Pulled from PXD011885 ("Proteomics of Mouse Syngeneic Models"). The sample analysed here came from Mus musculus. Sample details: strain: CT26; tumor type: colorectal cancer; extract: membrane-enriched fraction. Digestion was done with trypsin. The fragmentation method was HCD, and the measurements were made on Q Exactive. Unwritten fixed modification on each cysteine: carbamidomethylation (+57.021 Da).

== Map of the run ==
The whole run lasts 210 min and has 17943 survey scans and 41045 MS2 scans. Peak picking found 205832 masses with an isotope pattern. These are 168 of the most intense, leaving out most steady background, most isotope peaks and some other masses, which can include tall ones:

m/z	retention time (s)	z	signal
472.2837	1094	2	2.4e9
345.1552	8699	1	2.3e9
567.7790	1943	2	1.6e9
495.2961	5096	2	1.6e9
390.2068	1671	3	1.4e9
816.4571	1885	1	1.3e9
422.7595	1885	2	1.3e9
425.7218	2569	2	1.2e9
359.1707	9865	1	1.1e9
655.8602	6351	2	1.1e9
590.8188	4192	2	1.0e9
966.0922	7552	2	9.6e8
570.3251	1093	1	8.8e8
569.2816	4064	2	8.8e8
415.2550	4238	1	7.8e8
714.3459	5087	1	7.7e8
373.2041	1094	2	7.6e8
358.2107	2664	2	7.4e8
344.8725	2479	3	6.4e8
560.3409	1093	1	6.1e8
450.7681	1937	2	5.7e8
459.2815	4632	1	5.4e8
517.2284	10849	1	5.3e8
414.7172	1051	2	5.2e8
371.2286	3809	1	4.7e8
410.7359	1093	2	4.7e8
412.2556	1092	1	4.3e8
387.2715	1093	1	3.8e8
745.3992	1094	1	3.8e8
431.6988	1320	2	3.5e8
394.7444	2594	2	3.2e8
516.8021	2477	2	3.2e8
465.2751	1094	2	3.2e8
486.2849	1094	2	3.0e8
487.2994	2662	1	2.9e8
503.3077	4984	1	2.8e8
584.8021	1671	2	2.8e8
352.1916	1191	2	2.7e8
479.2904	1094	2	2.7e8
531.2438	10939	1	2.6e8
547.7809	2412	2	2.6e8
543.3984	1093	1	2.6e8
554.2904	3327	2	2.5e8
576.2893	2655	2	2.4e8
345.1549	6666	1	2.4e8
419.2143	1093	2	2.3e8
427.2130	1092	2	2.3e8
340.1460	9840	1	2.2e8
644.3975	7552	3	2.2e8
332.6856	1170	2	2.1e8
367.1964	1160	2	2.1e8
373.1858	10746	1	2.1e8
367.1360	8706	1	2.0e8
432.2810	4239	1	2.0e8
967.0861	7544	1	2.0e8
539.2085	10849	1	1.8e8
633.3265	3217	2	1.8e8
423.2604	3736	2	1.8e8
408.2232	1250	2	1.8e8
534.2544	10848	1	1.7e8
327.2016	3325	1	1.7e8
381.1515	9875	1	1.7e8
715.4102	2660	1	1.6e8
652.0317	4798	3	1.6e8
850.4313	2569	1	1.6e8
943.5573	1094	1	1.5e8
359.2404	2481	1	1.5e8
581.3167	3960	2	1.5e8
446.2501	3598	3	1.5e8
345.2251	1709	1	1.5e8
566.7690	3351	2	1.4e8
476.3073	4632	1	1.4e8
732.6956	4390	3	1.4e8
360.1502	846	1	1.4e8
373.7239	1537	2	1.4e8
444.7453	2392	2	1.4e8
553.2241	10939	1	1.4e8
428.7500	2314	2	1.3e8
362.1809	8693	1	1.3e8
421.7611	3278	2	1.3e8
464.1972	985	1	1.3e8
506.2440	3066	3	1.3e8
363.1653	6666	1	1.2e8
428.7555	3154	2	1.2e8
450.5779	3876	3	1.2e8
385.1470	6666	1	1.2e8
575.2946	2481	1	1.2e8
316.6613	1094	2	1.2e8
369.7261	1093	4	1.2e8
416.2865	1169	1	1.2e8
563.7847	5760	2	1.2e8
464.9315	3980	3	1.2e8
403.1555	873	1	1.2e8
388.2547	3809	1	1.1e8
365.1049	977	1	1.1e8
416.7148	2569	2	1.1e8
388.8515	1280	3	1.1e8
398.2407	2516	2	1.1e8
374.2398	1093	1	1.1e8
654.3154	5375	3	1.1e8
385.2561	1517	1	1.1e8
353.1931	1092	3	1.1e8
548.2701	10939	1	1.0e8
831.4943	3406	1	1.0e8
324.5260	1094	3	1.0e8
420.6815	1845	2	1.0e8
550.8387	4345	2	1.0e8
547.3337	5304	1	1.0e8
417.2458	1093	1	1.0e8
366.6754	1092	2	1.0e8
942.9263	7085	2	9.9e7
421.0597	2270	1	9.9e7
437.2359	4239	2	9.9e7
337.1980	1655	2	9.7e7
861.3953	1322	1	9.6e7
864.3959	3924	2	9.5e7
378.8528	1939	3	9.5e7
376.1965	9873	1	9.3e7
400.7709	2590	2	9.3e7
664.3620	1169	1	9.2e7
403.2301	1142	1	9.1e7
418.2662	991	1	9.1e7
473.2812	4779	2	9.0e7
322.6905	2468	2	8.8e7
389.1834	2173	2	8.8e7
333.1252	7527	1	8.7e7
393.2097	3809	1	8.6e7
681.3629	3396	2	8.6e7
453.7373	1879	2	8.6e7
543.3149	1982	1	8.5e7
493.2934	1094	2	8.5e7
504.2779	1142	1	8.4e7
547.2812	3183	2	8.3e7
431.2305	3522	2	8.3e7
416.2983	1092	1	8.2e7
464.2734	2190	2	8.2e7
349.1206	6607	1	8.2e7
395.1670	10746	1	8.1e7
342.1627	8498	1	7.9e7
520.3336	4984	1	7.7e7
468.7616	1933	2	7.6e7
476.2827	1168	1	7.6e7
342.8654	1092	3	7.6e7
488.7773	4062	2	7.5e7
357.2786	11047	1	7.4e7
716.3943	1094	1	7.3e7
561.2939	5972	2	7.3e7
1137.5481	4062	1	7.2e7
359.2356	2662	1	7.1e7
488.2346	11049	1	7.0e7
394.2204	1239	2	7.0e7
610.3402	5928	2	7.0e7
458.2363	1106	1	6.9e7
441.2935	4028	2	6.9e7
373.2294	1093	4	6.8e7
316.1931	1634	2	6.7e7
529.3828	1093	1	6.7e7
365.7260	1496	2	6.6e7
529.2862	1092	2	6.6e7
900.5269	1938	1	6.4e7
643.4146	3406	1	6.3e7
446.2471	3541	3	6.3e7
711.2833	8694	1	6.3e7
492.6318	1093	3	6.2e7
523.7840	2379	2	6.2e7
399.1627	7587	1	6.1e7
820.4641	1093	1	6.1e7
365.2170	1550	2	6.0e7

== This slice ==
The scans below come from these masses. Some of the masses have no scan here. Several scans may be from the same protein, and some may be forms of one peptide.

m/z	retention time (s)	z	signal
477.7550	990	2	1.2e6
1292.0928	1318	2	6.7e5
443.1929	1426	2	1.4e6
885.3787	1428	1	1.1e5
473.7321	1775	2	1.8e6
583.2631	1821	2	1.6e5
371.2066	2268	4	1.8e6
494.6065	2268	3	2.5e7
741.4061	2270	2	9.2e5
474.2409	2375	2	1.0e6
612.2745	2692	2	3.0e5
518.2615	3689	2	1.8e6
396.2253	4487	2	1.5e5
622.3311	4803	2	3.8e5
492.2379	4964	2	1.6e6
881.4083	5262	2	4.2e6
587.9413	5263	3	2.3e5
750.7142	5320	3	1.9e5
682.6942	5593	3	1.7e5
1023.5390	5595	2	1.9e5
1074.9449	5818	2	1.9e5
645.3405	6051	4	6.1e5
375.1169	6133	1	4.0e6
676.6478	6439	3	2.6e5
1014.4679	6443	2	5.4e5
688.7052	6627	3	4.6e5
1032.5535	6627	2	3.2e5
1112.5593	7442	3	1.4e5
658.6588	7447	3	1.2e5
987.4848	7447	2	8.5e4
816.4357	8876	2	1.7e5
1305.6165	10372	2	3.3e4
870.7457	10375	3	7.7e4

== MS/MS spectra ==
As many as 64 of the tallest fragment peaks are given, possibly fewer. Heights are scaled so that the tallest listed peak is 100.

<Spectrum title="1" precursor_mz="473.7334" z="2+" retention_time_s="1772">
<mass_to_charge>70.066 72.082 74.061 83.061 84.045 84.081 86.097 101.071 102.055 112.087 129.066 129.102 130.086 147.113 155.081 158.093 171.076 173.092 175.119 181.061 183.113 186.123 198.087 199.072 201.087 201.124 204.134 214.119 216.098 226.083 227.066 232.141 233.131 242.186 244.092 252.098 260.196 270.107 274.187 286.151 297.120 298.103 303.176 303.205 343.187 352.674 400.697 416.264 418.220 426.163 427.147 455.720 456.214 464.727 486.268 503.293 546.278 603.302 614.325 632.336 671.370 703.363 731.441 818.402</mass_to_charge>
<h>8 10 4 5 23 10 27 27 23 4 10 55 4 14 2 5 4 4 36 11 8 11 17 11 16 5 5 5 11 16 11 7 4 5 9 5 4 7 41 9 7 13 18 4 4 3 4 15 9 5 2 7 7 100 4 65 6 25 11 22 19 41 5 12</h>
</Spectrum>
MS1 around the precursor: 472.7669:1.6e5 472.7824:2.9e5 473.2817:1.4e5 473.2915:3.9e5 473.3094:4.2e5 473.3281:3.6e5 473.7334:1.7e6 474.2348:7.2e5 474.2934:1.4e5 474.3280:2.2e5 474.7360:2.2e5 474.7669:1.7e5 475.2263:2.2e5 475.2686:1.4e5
Interpreted peaks: 84.045: immonium E-H2O; 86.097: immonium L/I; 101.071: a(1)+; 102.055: immonium E; 112.087: immonium R-NH3; 158.093: y(1)-NH3+; 173.092: AE-CO internal; 175.119: y(1)+; 183.113: SL-H2O internal; 201.087: AE internal; 201.124: SL internal; 216.098: a(2)+; 226.083: b(2)-H2O+; 227.066: b(2)-NH3+; 244.092: b(2)+; 286.151: y(2)-NH3+; 297.120: b(3)-H2O+; 298.103: b(3)-NH3+; 303.176: y(2)+; 343.187: y(6)-H2O++; 400.697: y(7)-H2O++; 416.264: y(3)+; 426.163: b(4)-H2O+; 427.147: b(4)-NH3+; 464.727: p-H2O++; 486.268: y(4)-NH3+; 503.293: y(4)+; 614.325: y(5)-H2O+; 632.336: y(5)+; 818.402: y(7)+
Top candidate: QDAESLQR - confident, 99%

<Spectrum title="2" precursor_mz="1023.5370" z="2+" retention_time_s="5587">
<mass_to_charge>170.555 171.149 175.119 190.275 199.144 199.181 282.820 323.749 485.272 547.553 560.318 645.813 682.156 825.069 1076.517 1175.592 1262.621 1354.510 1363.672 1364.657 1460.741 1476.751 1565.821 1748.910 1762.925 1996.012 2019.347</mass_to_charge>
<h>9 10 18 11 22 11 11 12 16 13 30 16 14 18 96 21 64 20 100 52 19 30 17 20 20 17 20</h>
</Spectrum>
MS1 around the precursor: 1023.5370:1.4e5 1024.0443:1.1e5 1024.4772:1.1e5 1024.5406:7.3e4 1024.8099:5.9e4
Interpreted peaks: 171.149: a(2)+; 175.119: y(1)+; 199.144: b(2)+; 560.318: y(5)+; 1076.517: y(9)+; 1175.592: y(10)+; 1262.621: y(11)+; 1363.672: y(12)+; 1476.751: y(13)+
Top candidate: VVVSGQLTSVNCEIGNTIR - fairly confident, 90%

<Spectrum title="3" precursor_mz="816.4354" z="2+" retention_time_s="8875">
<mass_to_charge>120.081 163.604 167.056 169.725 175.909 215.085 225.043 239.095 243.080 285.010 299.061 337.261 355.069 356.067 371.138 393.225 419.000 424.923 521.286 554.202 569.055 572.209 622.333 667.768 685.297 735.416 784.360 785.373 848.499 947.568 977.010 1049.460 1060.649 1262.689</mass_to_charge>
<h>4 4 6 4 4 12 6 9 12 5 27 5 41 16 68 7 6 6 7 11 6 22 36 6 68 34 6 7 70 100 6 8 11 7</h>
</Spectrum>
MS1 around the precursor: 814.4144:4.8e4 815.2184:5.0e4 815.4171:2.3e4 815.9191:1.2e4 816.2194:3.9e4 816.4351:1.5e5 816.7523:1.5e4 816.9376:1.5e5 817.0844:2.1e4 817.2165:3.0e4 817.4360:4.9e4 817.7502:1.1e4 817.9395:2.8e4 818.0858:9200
Interpreted peaks: 554.202: b(6)-H2O+; 572.209: b(6)+; 685.297: b(7)+; 784.360: b(8)+; 848.499: y(7)+; 947.568: y(8)+; 1060.649: y(9)+
Top candidate: (-17.03)-QGGNTMLVKVVM(+15.99)VTR - tentative, 50% or (-17.03)-QGGNTLMVKVVM(+15.99)VTR - doubtful, 10%
The peaks leave doubt about the order of one residue pair.

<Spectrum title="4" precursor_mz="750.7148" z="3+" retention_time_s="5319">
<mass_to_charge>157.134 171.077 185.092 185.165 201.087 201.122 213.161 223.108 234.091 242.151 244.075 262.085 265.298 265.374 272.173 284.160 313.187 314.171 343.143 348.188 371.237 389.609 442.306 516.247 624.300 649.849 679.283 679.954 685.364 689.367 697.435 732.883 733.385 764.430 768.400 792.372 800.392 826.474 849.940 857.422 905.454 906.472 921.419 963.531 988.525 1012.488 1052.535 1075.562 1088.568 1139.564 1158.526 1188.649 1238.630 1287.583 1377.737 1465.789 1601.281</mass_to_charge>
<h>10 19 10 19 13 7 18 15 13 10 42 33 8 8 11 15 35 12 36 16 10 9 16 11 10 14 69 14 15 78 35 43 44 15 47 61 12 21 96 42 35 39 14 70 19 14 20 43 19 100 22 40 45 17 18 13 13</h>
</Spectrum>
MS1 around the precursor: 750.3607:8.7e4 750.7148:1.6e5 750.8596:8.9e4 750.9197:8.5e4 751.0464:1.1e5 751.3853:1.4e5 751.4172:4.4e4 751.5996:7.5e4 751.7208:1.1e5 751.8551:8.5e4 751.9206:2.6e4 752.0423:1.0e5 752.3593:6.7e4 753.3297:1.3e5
Interpreted peaks: 223.108: a(2)+; 272.173: y(2)+; 348.188: LYA internal; 371.237: y(3)+; 689.367: y(13)++; 697.435: y(7)+; 732.883: y(14)++; 733.385: y(14)++ 13C; 768.400: y(15)++; 826.474: y(8)+; 849.940: y(16)++; 906.472: y(17)++; 963.531: y(9)+; 1287.583: b(12)+; 1377.737: y(13)+
Top candidate: YSTSLYASPSMVHEGVAVVPR - confident, 99%

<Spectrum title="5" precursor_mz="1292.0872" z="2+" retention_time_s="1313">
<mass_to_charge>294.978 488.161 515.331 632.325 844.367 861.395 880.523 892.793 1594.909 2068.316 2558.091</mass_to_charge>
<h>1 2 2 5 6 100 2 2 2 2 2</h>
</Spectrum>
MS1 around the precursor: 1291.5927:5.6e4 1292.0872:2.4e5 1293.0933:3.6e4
Interpreted peaks: none
Top candidate: no confident match

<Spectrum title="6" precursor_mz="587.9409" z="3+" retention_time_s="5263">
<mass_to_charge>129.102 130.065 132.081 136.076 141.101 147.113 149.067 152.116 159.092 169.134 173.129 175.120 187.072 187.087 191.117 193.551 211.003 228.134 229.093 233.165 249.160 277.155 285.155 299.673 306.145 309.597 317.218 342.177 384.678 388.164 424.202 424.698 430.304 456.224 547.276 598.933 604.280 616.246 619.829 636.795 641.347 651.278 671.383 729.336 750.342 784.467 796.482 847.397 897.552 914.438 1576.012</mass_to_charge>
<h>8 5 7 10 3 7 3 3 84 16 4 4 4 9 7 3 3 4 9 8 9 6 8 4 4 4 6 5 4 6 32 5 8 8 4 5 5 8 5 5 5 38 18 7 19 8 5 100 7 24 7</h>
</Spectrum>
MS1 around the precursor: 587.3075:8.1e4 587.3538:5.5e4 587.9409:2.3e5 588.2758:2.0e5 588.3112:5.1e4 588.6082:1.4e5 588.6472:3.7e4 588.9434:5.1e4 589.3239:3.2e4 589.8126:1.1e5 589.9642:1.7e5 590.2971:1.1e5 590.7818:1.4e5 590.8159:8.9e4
Interpreted peaks: 129.102: y(1)-H2O+; 147.113: y(1)+; 159.092: immonium W; 228.134: NI internal; 229.093: b(2)+; 342.177: b(3)+; 388.164: INC internal; 424.202: y(7)++; 456.224: b(4)+; 616.246: b(5)+; 651.278: y(5)+; 729.336: b(6)+; 750.342: y(6)+; 847.397: y(7)+
Top candidate: NNINCLWPVSCQEK - confident, 99%

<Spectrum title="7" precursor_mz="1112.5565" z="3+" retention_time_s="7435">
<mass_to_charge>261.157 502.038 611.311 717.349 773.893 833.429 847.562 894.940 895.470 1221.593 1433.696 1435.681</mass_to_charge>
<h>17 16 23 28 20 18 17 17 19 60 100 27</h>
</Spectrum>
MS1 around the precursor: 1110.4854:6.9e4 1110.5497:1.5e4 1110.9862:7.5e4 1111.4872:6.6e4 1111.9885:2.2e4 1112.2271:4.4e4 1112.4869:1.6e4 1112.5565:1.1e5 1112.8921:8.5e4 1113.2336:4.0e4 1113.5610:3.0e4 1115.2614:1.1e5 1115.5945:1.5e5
Interpreted peaks: 261.157: y(3)+; 611.311: y(12)++; 717.349: y(14)++; 773.893: y(15)++; 894.940: b(16)++; 1433.696: y(14)+
Top candidate: EDPVLQVPTHVEEPAFLPDPNDGSLYTLGGK isolated at M+1 - tentative, 60%

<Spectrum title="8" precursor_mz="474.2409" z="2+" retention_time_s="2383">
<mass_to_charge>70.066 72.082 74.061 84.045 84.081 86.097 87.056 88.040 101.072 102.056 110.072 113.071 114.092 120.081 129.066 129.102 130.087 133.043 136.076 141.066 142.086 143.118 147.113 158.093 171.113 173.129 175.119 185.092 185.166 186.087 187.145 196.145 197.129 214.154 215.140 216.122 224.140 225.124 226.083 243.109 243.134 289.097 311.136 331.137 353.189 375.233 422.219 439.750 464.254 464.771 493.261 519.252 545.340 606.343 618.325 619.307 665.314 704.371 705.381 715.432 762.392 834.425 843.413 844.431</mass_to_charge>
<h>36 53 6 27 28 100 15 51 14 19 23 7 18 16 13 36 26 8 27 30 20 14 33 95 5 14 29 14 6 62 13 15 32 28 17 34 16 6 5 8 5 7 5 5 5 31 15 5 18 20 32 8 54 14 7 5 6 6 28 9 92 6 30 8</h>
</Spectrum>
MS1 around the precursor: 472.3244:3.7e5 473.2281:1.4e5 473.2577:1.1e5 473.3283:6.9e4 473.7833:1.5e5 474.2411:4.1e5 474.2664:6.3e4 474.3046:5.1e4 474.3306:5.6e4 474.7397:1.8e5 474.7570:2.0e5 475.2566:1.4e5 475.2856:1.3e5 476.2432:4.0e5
Interpreted peaks: 72.082: immonium V; 86.097: immonium L/I; 87.056: a(1)+; 101.072: AG-CO internal; 129.066: AG internal; 133.043: immonium C(cam); 143.118: AV-CO internal; 158.093: a(2)+; 171.113: AV internal; 175.119: y(1)+; 186.087: b(2)+; 226.083: b(3)-NH3+; 243.109: b(3)+; 289.097: AGC internal; 353.189: y(6)++; 375.233: y(3)+; 545.340: y(5)+; 762.392: y(7)+
Top candidate: NAGCAVSLR - confident, 99%

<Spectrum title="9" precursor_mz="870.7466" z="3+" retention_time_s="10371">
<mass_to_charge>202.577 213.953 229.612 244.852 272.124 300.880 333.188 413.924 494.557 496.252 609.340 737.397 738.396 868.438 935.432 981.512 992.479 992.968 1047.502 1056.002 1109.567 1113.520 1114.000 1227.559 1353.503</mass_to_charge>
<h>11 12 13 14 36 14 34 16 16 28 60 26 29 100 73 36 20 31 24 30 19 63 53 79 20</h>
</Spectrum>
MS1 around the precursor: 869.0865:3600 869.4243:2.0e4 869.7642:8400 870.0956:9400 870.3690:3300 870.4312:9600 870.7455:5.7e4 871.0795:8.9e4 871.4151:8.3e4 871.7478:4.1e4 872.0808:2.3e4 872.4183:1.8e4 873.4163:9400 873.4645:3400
Interpreted peaks: 272.124: b(3)+; 333.188: y(3)+; 496.252: y(4)+; 609.340: y(5)+; 737.397: y(6)+; 868.438: y(7)+; 935.432: y(15)++; 981.512: y(8)+; 1047.502: y(17)-NH3++; 1056.002: y(17)++; 1109.567: y(9)+; 1113.520: y(18)++; 1227.559: y(20)++
Top candidate: GVDLDQLLDMSYEQLMQLYSAR plus a sodium ion in place of a proton (+21.982 Da), site not determined - fairly confident, 90%

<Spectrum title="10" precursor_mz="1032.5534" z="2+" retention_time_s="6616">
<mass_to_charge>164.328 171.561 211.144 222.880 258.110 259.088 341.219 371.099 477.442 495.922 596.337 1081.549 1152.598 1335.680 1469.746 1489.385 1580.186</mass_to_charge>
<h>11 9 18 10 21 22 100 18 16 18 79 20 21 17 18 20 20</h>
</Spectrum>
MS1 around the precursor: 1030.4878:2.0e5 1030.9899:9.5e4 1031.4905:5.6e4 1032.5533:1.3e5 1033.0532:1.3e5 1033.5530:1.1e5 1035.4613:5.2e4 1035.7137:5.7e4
Interpreted peaks: 211.144: b(2)+; 341.219: y(3)+; 596.337: y(6)+; 1081.549: y(11)+; 1152.598: y(12)+; 1469.746: y(14)+
Top candidate: PLLTGLMWAQQGATPGTPPK - fairly confident, 90%

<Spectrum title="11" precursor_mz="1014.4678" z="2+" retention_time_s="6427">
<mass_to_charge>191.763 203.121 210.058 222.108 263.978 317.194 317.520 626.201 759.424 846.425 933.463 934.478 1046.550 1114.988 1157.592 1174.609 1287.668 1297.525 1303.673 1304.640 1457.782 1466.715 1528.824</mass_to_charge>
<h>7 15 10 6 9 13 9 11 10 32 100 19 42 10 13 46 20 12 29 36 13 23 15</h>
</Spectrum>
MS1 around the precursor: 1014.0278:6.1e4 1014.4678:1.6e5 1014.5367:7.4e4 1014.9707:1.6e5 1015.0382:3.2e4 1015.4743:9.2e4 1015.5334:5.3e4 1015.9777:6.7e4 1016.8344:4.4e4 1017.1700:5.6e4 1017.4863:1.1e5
Interpreted peaks: 203.121: a(2)+; 317.194: y(3)+; 933.463: y(9)+; 1046.550: y(10)+; 1157.592: y(11)-NH3+; 1174.609: y(11)+; 1466.715: y(13)+
Top candidate: MVSDEYEQLSSEALEAAR - fairly confident, 90%

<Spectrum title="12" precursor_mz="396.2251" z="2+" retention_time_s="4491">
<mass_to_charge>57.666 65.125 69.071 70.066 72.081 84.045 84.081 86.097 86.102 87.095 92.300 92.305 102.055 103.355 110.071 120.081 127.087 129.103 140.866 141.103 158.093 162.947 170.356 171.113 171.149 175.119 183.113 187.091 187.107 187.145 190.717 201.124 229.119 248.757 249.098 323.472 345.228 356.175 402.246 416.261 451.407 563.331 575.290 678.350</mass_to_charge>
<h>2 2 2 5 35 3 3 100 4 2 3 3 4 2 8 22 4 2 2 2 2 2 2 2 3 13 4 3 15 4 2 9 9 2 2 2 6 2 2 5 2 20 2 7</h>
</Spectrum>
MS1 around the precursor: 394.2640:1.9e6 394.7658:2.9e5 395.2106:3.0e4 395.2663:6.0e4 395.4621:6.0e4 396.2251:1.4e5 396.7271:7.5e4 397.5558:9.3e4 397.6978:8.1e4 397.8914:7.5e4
Interpreted peaks: 86.097: immonium L/I; 120.081: immonium F; 158.093: y(1)-NH3+; 171.113: GL internal; 175.119: y(1)+; 201.124: a(2)+; 229.119: b(2)+; 345.228: y(3)+; 416.261: y(4)+; 563.331: y(5)+
Top candidate: IDFAGLR - fairly confident, 95%

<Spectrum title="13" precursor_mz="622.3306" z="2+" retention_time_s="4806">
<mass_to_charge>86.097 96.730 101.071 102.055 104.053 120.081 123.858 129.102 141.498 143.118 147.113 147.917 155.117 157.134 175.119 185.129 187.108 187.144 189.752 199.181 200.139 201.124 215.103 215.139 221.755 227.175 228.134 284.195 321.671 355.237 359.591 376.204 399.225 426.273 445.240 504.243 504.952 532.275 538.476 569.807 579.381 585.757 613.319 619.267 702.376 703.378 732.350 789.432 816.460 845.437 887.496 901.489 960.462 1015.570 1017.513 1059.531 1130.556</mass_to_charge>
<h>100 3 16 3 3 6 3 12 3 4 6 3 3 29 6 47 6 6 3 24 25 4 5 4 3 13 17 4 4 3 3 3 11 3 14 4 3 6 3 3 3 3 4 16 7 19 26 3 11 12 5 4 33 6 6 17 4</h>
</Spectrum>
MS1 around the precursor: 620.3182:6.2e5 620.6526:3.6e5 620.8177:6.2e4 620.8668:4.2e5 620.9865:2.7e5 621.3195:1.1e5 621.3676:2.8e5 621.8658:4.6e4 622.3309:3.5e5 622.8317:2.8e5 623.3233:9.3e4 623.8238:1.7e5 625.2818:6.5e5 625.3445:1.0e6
Interpreted peaks: 86.097: immonium L/I; 102.055: immonium E; 129.102: y(1)-H2O+; 147.113: y(1)+; 157.134: a(2)+; 185.129: b(2)+; 187.108: VD-CO internal; 199.181: IL-CO internal; 215.103: VD internal; 227.175: IL internal; 284.195: b(3)+; 399.225: b(4)+; 504.243: y(4)+; 613.319: p-H2O++; 619.267: y(5)+; 732.350: y(6)+; 845.437: y(7)+; 960.462: y(8)+; 1059.531: y(9)+
Top candidate: LAVDILDNENK - confident, 99%

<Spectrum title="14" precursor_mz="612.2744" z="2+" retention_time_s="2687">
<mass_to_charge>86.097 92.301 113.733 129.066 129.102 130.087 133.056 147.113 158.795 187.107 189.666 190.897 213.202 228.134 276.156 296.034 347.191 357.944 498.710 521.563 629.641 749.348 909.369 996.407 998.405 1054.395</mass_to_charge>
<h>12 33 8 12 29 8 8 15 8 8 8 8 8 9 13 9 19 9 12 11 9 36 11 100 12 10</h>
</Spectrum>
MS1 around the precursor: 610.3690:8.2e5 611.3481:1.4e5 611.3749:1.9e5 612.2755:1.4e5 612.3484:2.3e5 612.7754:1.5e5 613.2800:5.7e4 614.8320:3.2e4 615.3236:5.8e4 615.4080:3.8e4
Interpreted peaks: 86.097: immonium L/I; 129.066: b(2)+; 129.102: y(1)-H2O+; 130.087: y(1)-NH3+; 147.113: y(1)+; 187.107: VS internal; 228.134: b(3)+; 276.156: y(2)+; 347.191: y(3)+; 498.710: y(8)++; 749.348: y(6)+; 909.369: y(7)+; 996.407: y(8)+
Top candidate: AGVSCCELAEK - confident, 99%

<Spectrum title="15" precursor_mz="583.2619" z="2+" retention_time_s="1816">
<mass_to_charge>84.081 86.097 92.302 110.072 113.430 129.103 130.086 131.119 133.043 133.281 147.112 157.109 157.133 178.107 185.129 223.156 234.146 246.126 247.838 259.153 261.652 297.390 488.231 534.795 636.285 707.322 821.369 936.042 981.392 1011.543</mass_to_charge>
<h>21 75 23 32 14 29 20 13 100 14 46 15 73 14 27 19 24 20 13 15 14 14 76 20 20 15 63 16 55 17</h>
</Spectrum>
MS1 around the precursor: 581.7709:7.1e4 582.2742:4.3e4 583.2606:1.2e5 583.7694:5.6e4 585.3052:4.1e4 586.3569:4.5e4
Interpreted peaks: 84.081: immonium K-NH3; 86.097: immonium L/I; 129.103: y(1)-H2O+; 130.086: y(1)-NH3+; 133.043: immonium C(cam); 147.112: y(1)+; 157.133: a(2)+; 185.129: b(2)+; 234.146: y(2)+; 636.285: y(6)+; 707.322: y(7)+; 821.369: y(8)+; 981.392: y(9)+
Top candidate: ALCNAATDDSK - confident, 99%

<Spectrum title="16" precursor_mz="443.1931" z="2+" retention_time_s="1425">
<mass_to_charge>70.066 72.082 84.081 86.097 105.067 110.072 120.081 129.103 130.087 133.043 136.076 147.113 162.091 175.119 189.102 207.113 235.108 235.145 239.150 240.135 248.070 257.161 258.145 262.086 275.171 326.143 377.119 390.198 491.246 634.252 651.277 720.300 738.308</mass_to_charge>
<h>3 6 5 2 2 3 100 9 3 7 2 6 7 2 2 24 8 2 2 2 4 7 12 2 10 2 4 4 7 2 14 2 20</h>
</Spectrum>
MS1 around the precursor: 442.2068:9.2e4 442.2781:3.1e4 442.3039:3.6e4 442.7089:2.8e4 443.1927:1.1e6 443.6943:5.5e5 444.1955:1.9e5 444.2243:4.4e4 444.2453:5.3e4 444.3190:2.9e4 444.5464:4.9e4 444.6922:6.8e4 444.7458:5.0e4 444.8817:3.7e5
Interpreted peaks: 84.081: immonium K-NH3; 120.081: immonium F; 129.103: y(1)-H2O+; 130.087: y(1)-NH3+; 133.043: immonium C(cam); 147.113: y(1)+; 207.113: a(2)+; 235.108: b(2)+; 248.070: SC internal; 257.161: y(2)-H2O+; 258.145: y(2)-NH3+; 262.086: CT internal; 275.171: y(2)+; 326.143: y(5)++; 390.198: y(3)+; 491.246: y(4)+; 634.252: y(5)-NH3+; 651.277: y(5)+; 720.300: y(6)-H2O+; 738.308: y(6)+
Top candidate: FSCTDQK - confident, 99%

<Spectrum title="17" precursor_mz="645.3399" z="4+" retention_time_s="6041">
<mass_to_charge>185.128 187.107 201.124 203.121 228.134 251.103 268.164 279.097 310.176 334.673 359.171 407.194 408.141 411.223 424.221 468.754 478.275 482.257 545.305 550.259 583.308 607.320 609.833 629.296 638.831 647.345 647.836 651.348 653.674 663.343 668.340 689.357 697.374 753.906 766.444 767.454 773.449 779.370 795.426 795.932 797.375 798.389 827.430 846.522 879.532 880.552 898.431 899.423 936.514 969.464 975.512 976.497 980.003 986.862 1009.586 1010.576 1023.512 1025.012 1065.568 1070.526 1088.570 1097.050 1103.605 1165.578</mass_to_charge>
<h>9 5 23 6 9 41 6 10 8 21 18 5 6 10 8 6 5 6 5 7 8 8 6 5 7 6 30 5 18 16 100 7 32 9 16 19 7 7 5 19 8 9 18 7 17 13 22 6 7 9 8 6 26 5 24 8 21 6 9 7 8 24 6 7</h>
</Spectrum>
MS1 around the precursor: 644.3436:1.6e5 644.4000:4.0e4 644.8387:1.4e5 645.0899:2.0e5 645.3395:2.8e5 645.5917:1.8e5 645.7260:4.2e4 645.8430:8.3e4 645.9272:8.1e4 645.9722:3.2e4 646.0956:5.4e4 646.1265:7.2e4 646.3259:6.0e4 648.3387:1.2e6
Interpreted peaks: 201.124: TV internal; 228.134: b(3)+; 310.176: y(2)+; 334.673: y(5)++; 359.171: PFN internal; 407.194: y(3)-NH3+; 424.221: y(3)+; 478.275: b(5)+; 482.257: b(9)++; 607.320: b(6)+; 638.831: b(12)-H2O++; 647.836: b(12)++; 668.340: y(5)+; 697.374: b(13)++; 753.906: b(14)++; 779.370: y(6)-H2O+; 795.426: b(15)-H2O++; 795.932: b(15)-NH3++; 797.375: y(6)+; 898.431: y(7)+; 969.464: y(8)+; 976.497: y(17)-H2O++; 1070.526: y(9)+; 1165.578: y(10)-H2O+
Top candidate: GAVLHEKPMTVMVLTATEPFNYK isolated at M+2 - confident, 99%

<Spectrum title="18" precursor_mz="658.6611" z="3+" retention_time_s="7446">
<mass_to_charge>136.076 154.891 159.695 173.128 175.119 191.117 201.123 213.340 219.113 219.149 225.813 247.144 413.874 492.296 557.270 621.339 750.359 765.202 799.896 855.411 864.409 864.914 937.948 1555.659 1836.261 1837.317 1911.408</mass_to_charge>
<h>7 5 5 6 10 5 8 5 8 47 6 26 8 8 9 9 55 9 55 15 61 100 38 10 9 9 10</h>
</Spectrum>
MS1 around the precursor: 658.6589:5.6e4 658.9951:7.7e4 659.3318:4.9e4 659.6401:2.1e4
Interpreted peaks: 173.128: SL-CO internal; 175.119: y(1)+; 191.117: AF-CO internal; 201.123: SL internal; 219.113: AF internal; 219.149: a(2)+; 247.144: b(2)+; 492.296: y(4)+; 557.270: y(9)++; 621.339: y(5)+; 750.359: y(13)++; 799.896: y(14)++; 855.411: y(15)-H2O++; 864.409: y(15)++; 864.914: y(15)++ 13C; 937.948: y(16)++
Top candidate: VFEVSLADLQNDEVAFR with a sodium ion in place of a proton (+21.982 Da) (unlocalised) - fairly confident, 90%

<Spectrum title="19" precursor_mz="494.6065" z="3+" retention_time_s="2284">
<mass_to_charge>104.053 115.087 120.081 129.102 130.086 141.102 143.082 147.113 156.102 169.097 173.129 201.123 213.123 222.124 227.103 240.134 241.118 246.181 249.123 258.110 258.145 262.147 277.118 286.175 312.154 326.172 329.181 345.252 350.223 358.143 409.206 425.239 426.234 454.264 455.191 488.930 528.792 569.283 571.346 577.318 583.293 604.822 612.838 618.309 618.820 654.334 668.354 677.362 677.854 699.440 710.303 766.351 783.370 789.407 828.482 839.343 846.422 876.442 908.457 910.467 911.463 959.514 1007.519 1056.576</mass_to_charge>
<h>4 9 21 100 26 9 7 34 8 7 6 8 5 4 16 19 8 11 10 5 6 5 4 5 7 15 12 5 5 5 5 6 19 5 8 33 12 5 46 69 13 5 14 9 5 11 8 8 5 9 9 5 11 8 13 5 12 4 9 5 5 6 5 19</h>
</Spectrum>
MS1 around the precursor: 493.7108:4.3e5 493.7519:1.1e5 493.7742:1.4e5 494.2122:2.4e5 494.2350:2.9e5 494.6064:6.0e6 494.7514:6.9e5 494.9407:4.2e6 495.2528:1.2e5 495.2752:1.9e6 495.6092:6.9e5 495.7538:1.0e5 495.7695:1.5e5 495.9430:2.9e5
Interpreted peaks: 104.053: immonium M; 129.102: y(1)-H2O+; 130.086: y(1)-NH3+; 141.102: AP-CO internal; 147.113: y(1)+; 169.097: AP internal; 173.129: y(3)++; 227.103: PE internal; 240.134: b(2)-H2O+; 241.118: b(2)-NH3+; 246.181: y(2)+; 258.145: b(2)+; 262.147: b(5)++; 286.175: y(5)++; 312.154: b(3)-NH3+; 326.172: PEV internal; 329.181: b(3)+; 345.252: y(3)+; 350.223: y(6)++; 358.143: PME internal; 409.206: b(4)-NH3+; 425.239: PEVV internal; 426.234: b(4)+; 454.264: KPEV internal; 488.930: p-NH3+++; 528.792: y(9)++; 569.283: b(10)++; 571.346: y(5)+; 577.318: y(10)++; 583.293: PPMEK internal; 612.838: y(11)++; 618.820: b(11)++; 654.334: b(6)+; 668.354: b(12)++; 677.362: y(12)++; 699.440: y(6)+; 766.351: b(7)-NH3+; 783.370: b(7)+; 828.482: y(7)+; 911.463: b(8)+; 959.514: y(8)+; 1056.576: y(9)+
Top candidate: KEAPPMEKPEVVK - confident, 99%

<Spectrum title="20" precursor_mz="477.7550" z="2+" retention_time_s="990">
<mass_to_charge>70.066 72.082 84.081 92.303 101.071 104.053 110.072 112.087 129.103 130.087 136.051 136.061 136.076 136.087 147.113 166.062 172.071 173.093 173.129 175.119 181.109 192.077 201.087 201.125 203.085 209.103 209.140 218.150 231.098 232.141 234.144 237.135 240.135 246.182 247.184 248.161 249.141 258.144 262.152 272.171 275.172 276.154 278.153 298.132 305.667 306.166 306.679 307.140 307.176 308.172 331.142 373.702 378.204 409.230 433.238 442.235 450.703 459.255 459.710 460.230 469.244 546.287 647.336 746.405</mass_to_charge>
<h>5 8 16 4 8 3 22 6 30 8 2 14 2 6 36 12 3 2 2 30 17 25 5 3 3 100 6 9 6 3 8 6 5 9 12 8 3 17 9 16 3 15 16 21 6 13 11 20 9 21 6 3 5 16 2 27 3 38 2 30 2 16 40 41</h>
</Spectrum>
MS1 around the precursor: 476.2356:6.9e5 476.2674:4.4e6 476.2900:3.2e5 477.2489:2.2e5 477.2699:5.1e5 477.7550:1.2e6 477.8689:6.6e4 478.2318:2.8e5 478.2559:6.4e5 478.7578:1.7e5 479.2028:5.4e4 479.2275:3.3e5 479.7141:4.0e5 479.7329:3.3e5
Interpreted peaks: 70.066: immonium P; 72.082: immonium V; 110.072: immonium H; 112.087: immonium R-NH3; 173.129: VT-CO internal; 175.119: y(1)+; 181.109: a(2)+; 201.125: VT internal; 209.103: b(2)+; 209.140: HV-CO internal; 237.135: HV internal; 272.171: y(2)+; 308.172: b(3)+; 373.702: y(6)++; 409.230: y(3)+; 442.235: y(7)++; 469.244: p-NH3++; 647.336: y(5)+; 746.405: y(6)+
Top candidate: AHVTHHPR - confident, 99%

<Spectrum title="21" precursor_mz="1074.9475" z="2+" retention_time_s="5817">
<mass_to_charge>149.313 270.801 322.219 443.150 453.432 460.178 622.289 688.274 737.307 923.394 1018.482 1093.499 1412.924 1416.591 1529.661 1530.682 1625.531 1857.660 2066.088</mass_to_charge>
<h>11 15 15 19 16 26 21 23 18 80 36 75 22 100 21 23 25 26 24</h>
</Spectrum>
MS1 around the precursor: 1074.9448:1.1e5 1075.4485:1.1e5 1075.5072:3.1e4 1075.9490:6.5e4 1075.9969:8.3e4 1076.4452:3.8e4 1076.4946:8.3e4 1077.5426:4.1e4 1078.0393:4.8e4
Interpreted peaks: 443.150: b(5)-NH3+; 460.178: b(5)+; 622.289: y(6)+; 737.307: y(7)+; 923.394: y(8)+; 1093.499: y(10)+; 1416.591: y(12)+; 1529.661: y(13)+
Top candidate: SSGNNCICYGIWDDTGAMK - fairly confident, 90%

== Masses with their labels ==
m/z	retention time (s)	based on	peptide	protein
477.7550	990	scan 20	AHVTHHPR	H2-D1 (or a close relative)
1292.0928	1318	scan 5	unlabelled	-
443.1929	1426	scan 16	FSCTDQK	Ly6e
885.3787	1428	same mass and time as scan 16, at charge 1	FSCTDQK	Ly6e
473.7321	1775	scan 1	QDAESLQR	Fdps
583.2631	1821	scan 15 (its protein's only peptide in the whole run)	ALCNAATDDSK	Cdyl2 (rests on one peptide)
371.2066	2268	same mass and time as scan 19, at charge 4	KEAPPMEKPEVVK	Rps15
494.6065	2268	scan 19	KEAPPMEKPEVVK	Rps15
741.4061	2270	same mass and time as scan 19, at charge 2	KEAPPMEKPEVVK	Rps15
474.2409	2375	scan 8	NAGCAVSLR	Synj2bp
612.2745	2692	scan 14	AGVSCCELAEK	Nsun5
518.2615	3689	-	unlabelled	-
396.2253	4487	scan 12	IDFAGLR	Slit2
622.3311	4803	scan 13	LAVDILDNENK	Eif2ak2
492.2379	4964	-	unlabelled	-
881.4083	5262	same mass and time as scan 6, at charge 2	NNINCLWPVSCQEK	Ly6e
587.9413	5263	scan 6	NNINCLWPVSCQEK	Ly6e
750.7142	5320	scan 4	YSTSLYASPSMVHEGVAVVPR	Ern1
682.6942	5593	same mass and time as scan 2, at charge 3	VVVSGQLTSVNCEIGNTIR	Ifi202b (L0HCN1)
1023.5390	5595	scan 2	VVVSGQLTSVNCEIGNTIR	Ifi202b (L0HCN1)
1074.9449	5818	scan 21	SSGNNCICYGIWDDTGAMK	Ifi202b (L0HCN1)
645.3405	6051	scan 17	GAVLHEKPMTVMVLTATEPFNYK isolated at M+2	Ifi202b (L0HCN1)
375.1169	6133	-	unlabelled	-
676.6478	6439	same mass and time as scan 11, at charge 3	MVSDEYEQLSSEALEAAR	Rpl10 (or a close relative)
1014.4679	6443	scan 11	MVSDEYEQLSSEALEAAR	Rpl10 (or a close relative)
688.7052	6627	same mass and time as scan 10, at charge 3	PLLTGLMWAQQGATPGTPPK	Mogs
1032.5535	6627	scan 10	PLLTGLMWAQQGATPGTPPK	Mogs
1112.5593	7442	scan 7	EDPVLQVPTHVEEPAFLPDPNDGSLYTLGGK isolated at M+1 (uncertain)	Ern1, if the peptide is right
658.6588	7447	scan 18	VFEVSLADLQNDEVAFR, carrying a sodium ion in place of a proton (+21.982 Da) at an undetermined site	Rps3a
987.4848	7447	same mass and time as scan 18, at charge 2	VFEVSLADLQNDEVAFR plus a sodium ion in place of a proton (+21.982 Da), site not determined	Rps3a
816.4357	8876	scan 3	(-17.03)-QGGNTMLVKVVM(+15.99)VTR (only a guess)	-
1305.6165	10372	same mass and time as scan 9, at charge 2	GVDLDQLLDMSYEQLMQLYSAR with a sodium ion in place of a proton (+21.982 Da); the site is not settled	Rps15
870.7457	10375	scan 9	GVDLDQLLDMSYEQLMQLYSAR and a sodium ion in place of a proton (+21.982 Da), position not fixed by the fragments	Rps15

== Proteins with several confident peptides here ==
- Scans 2, 17 and 21: 3 peptides of Ifi202b (L0HCN1). These scans cover residues 54-76 and 378-415 of its 445 residues.
- Scans 6 and 16: 2 peptides of Lymphocyte antigen 6E (Ly6e, Q64253). These scans cover residues 30-50 of its 136 residues.
- Scans 9 and 19: 2 peptides of Small ribosomal subunit protein uS19 (Rps15, P62843). These scans cover residues 19-40 and 65-77 of its 145 residues.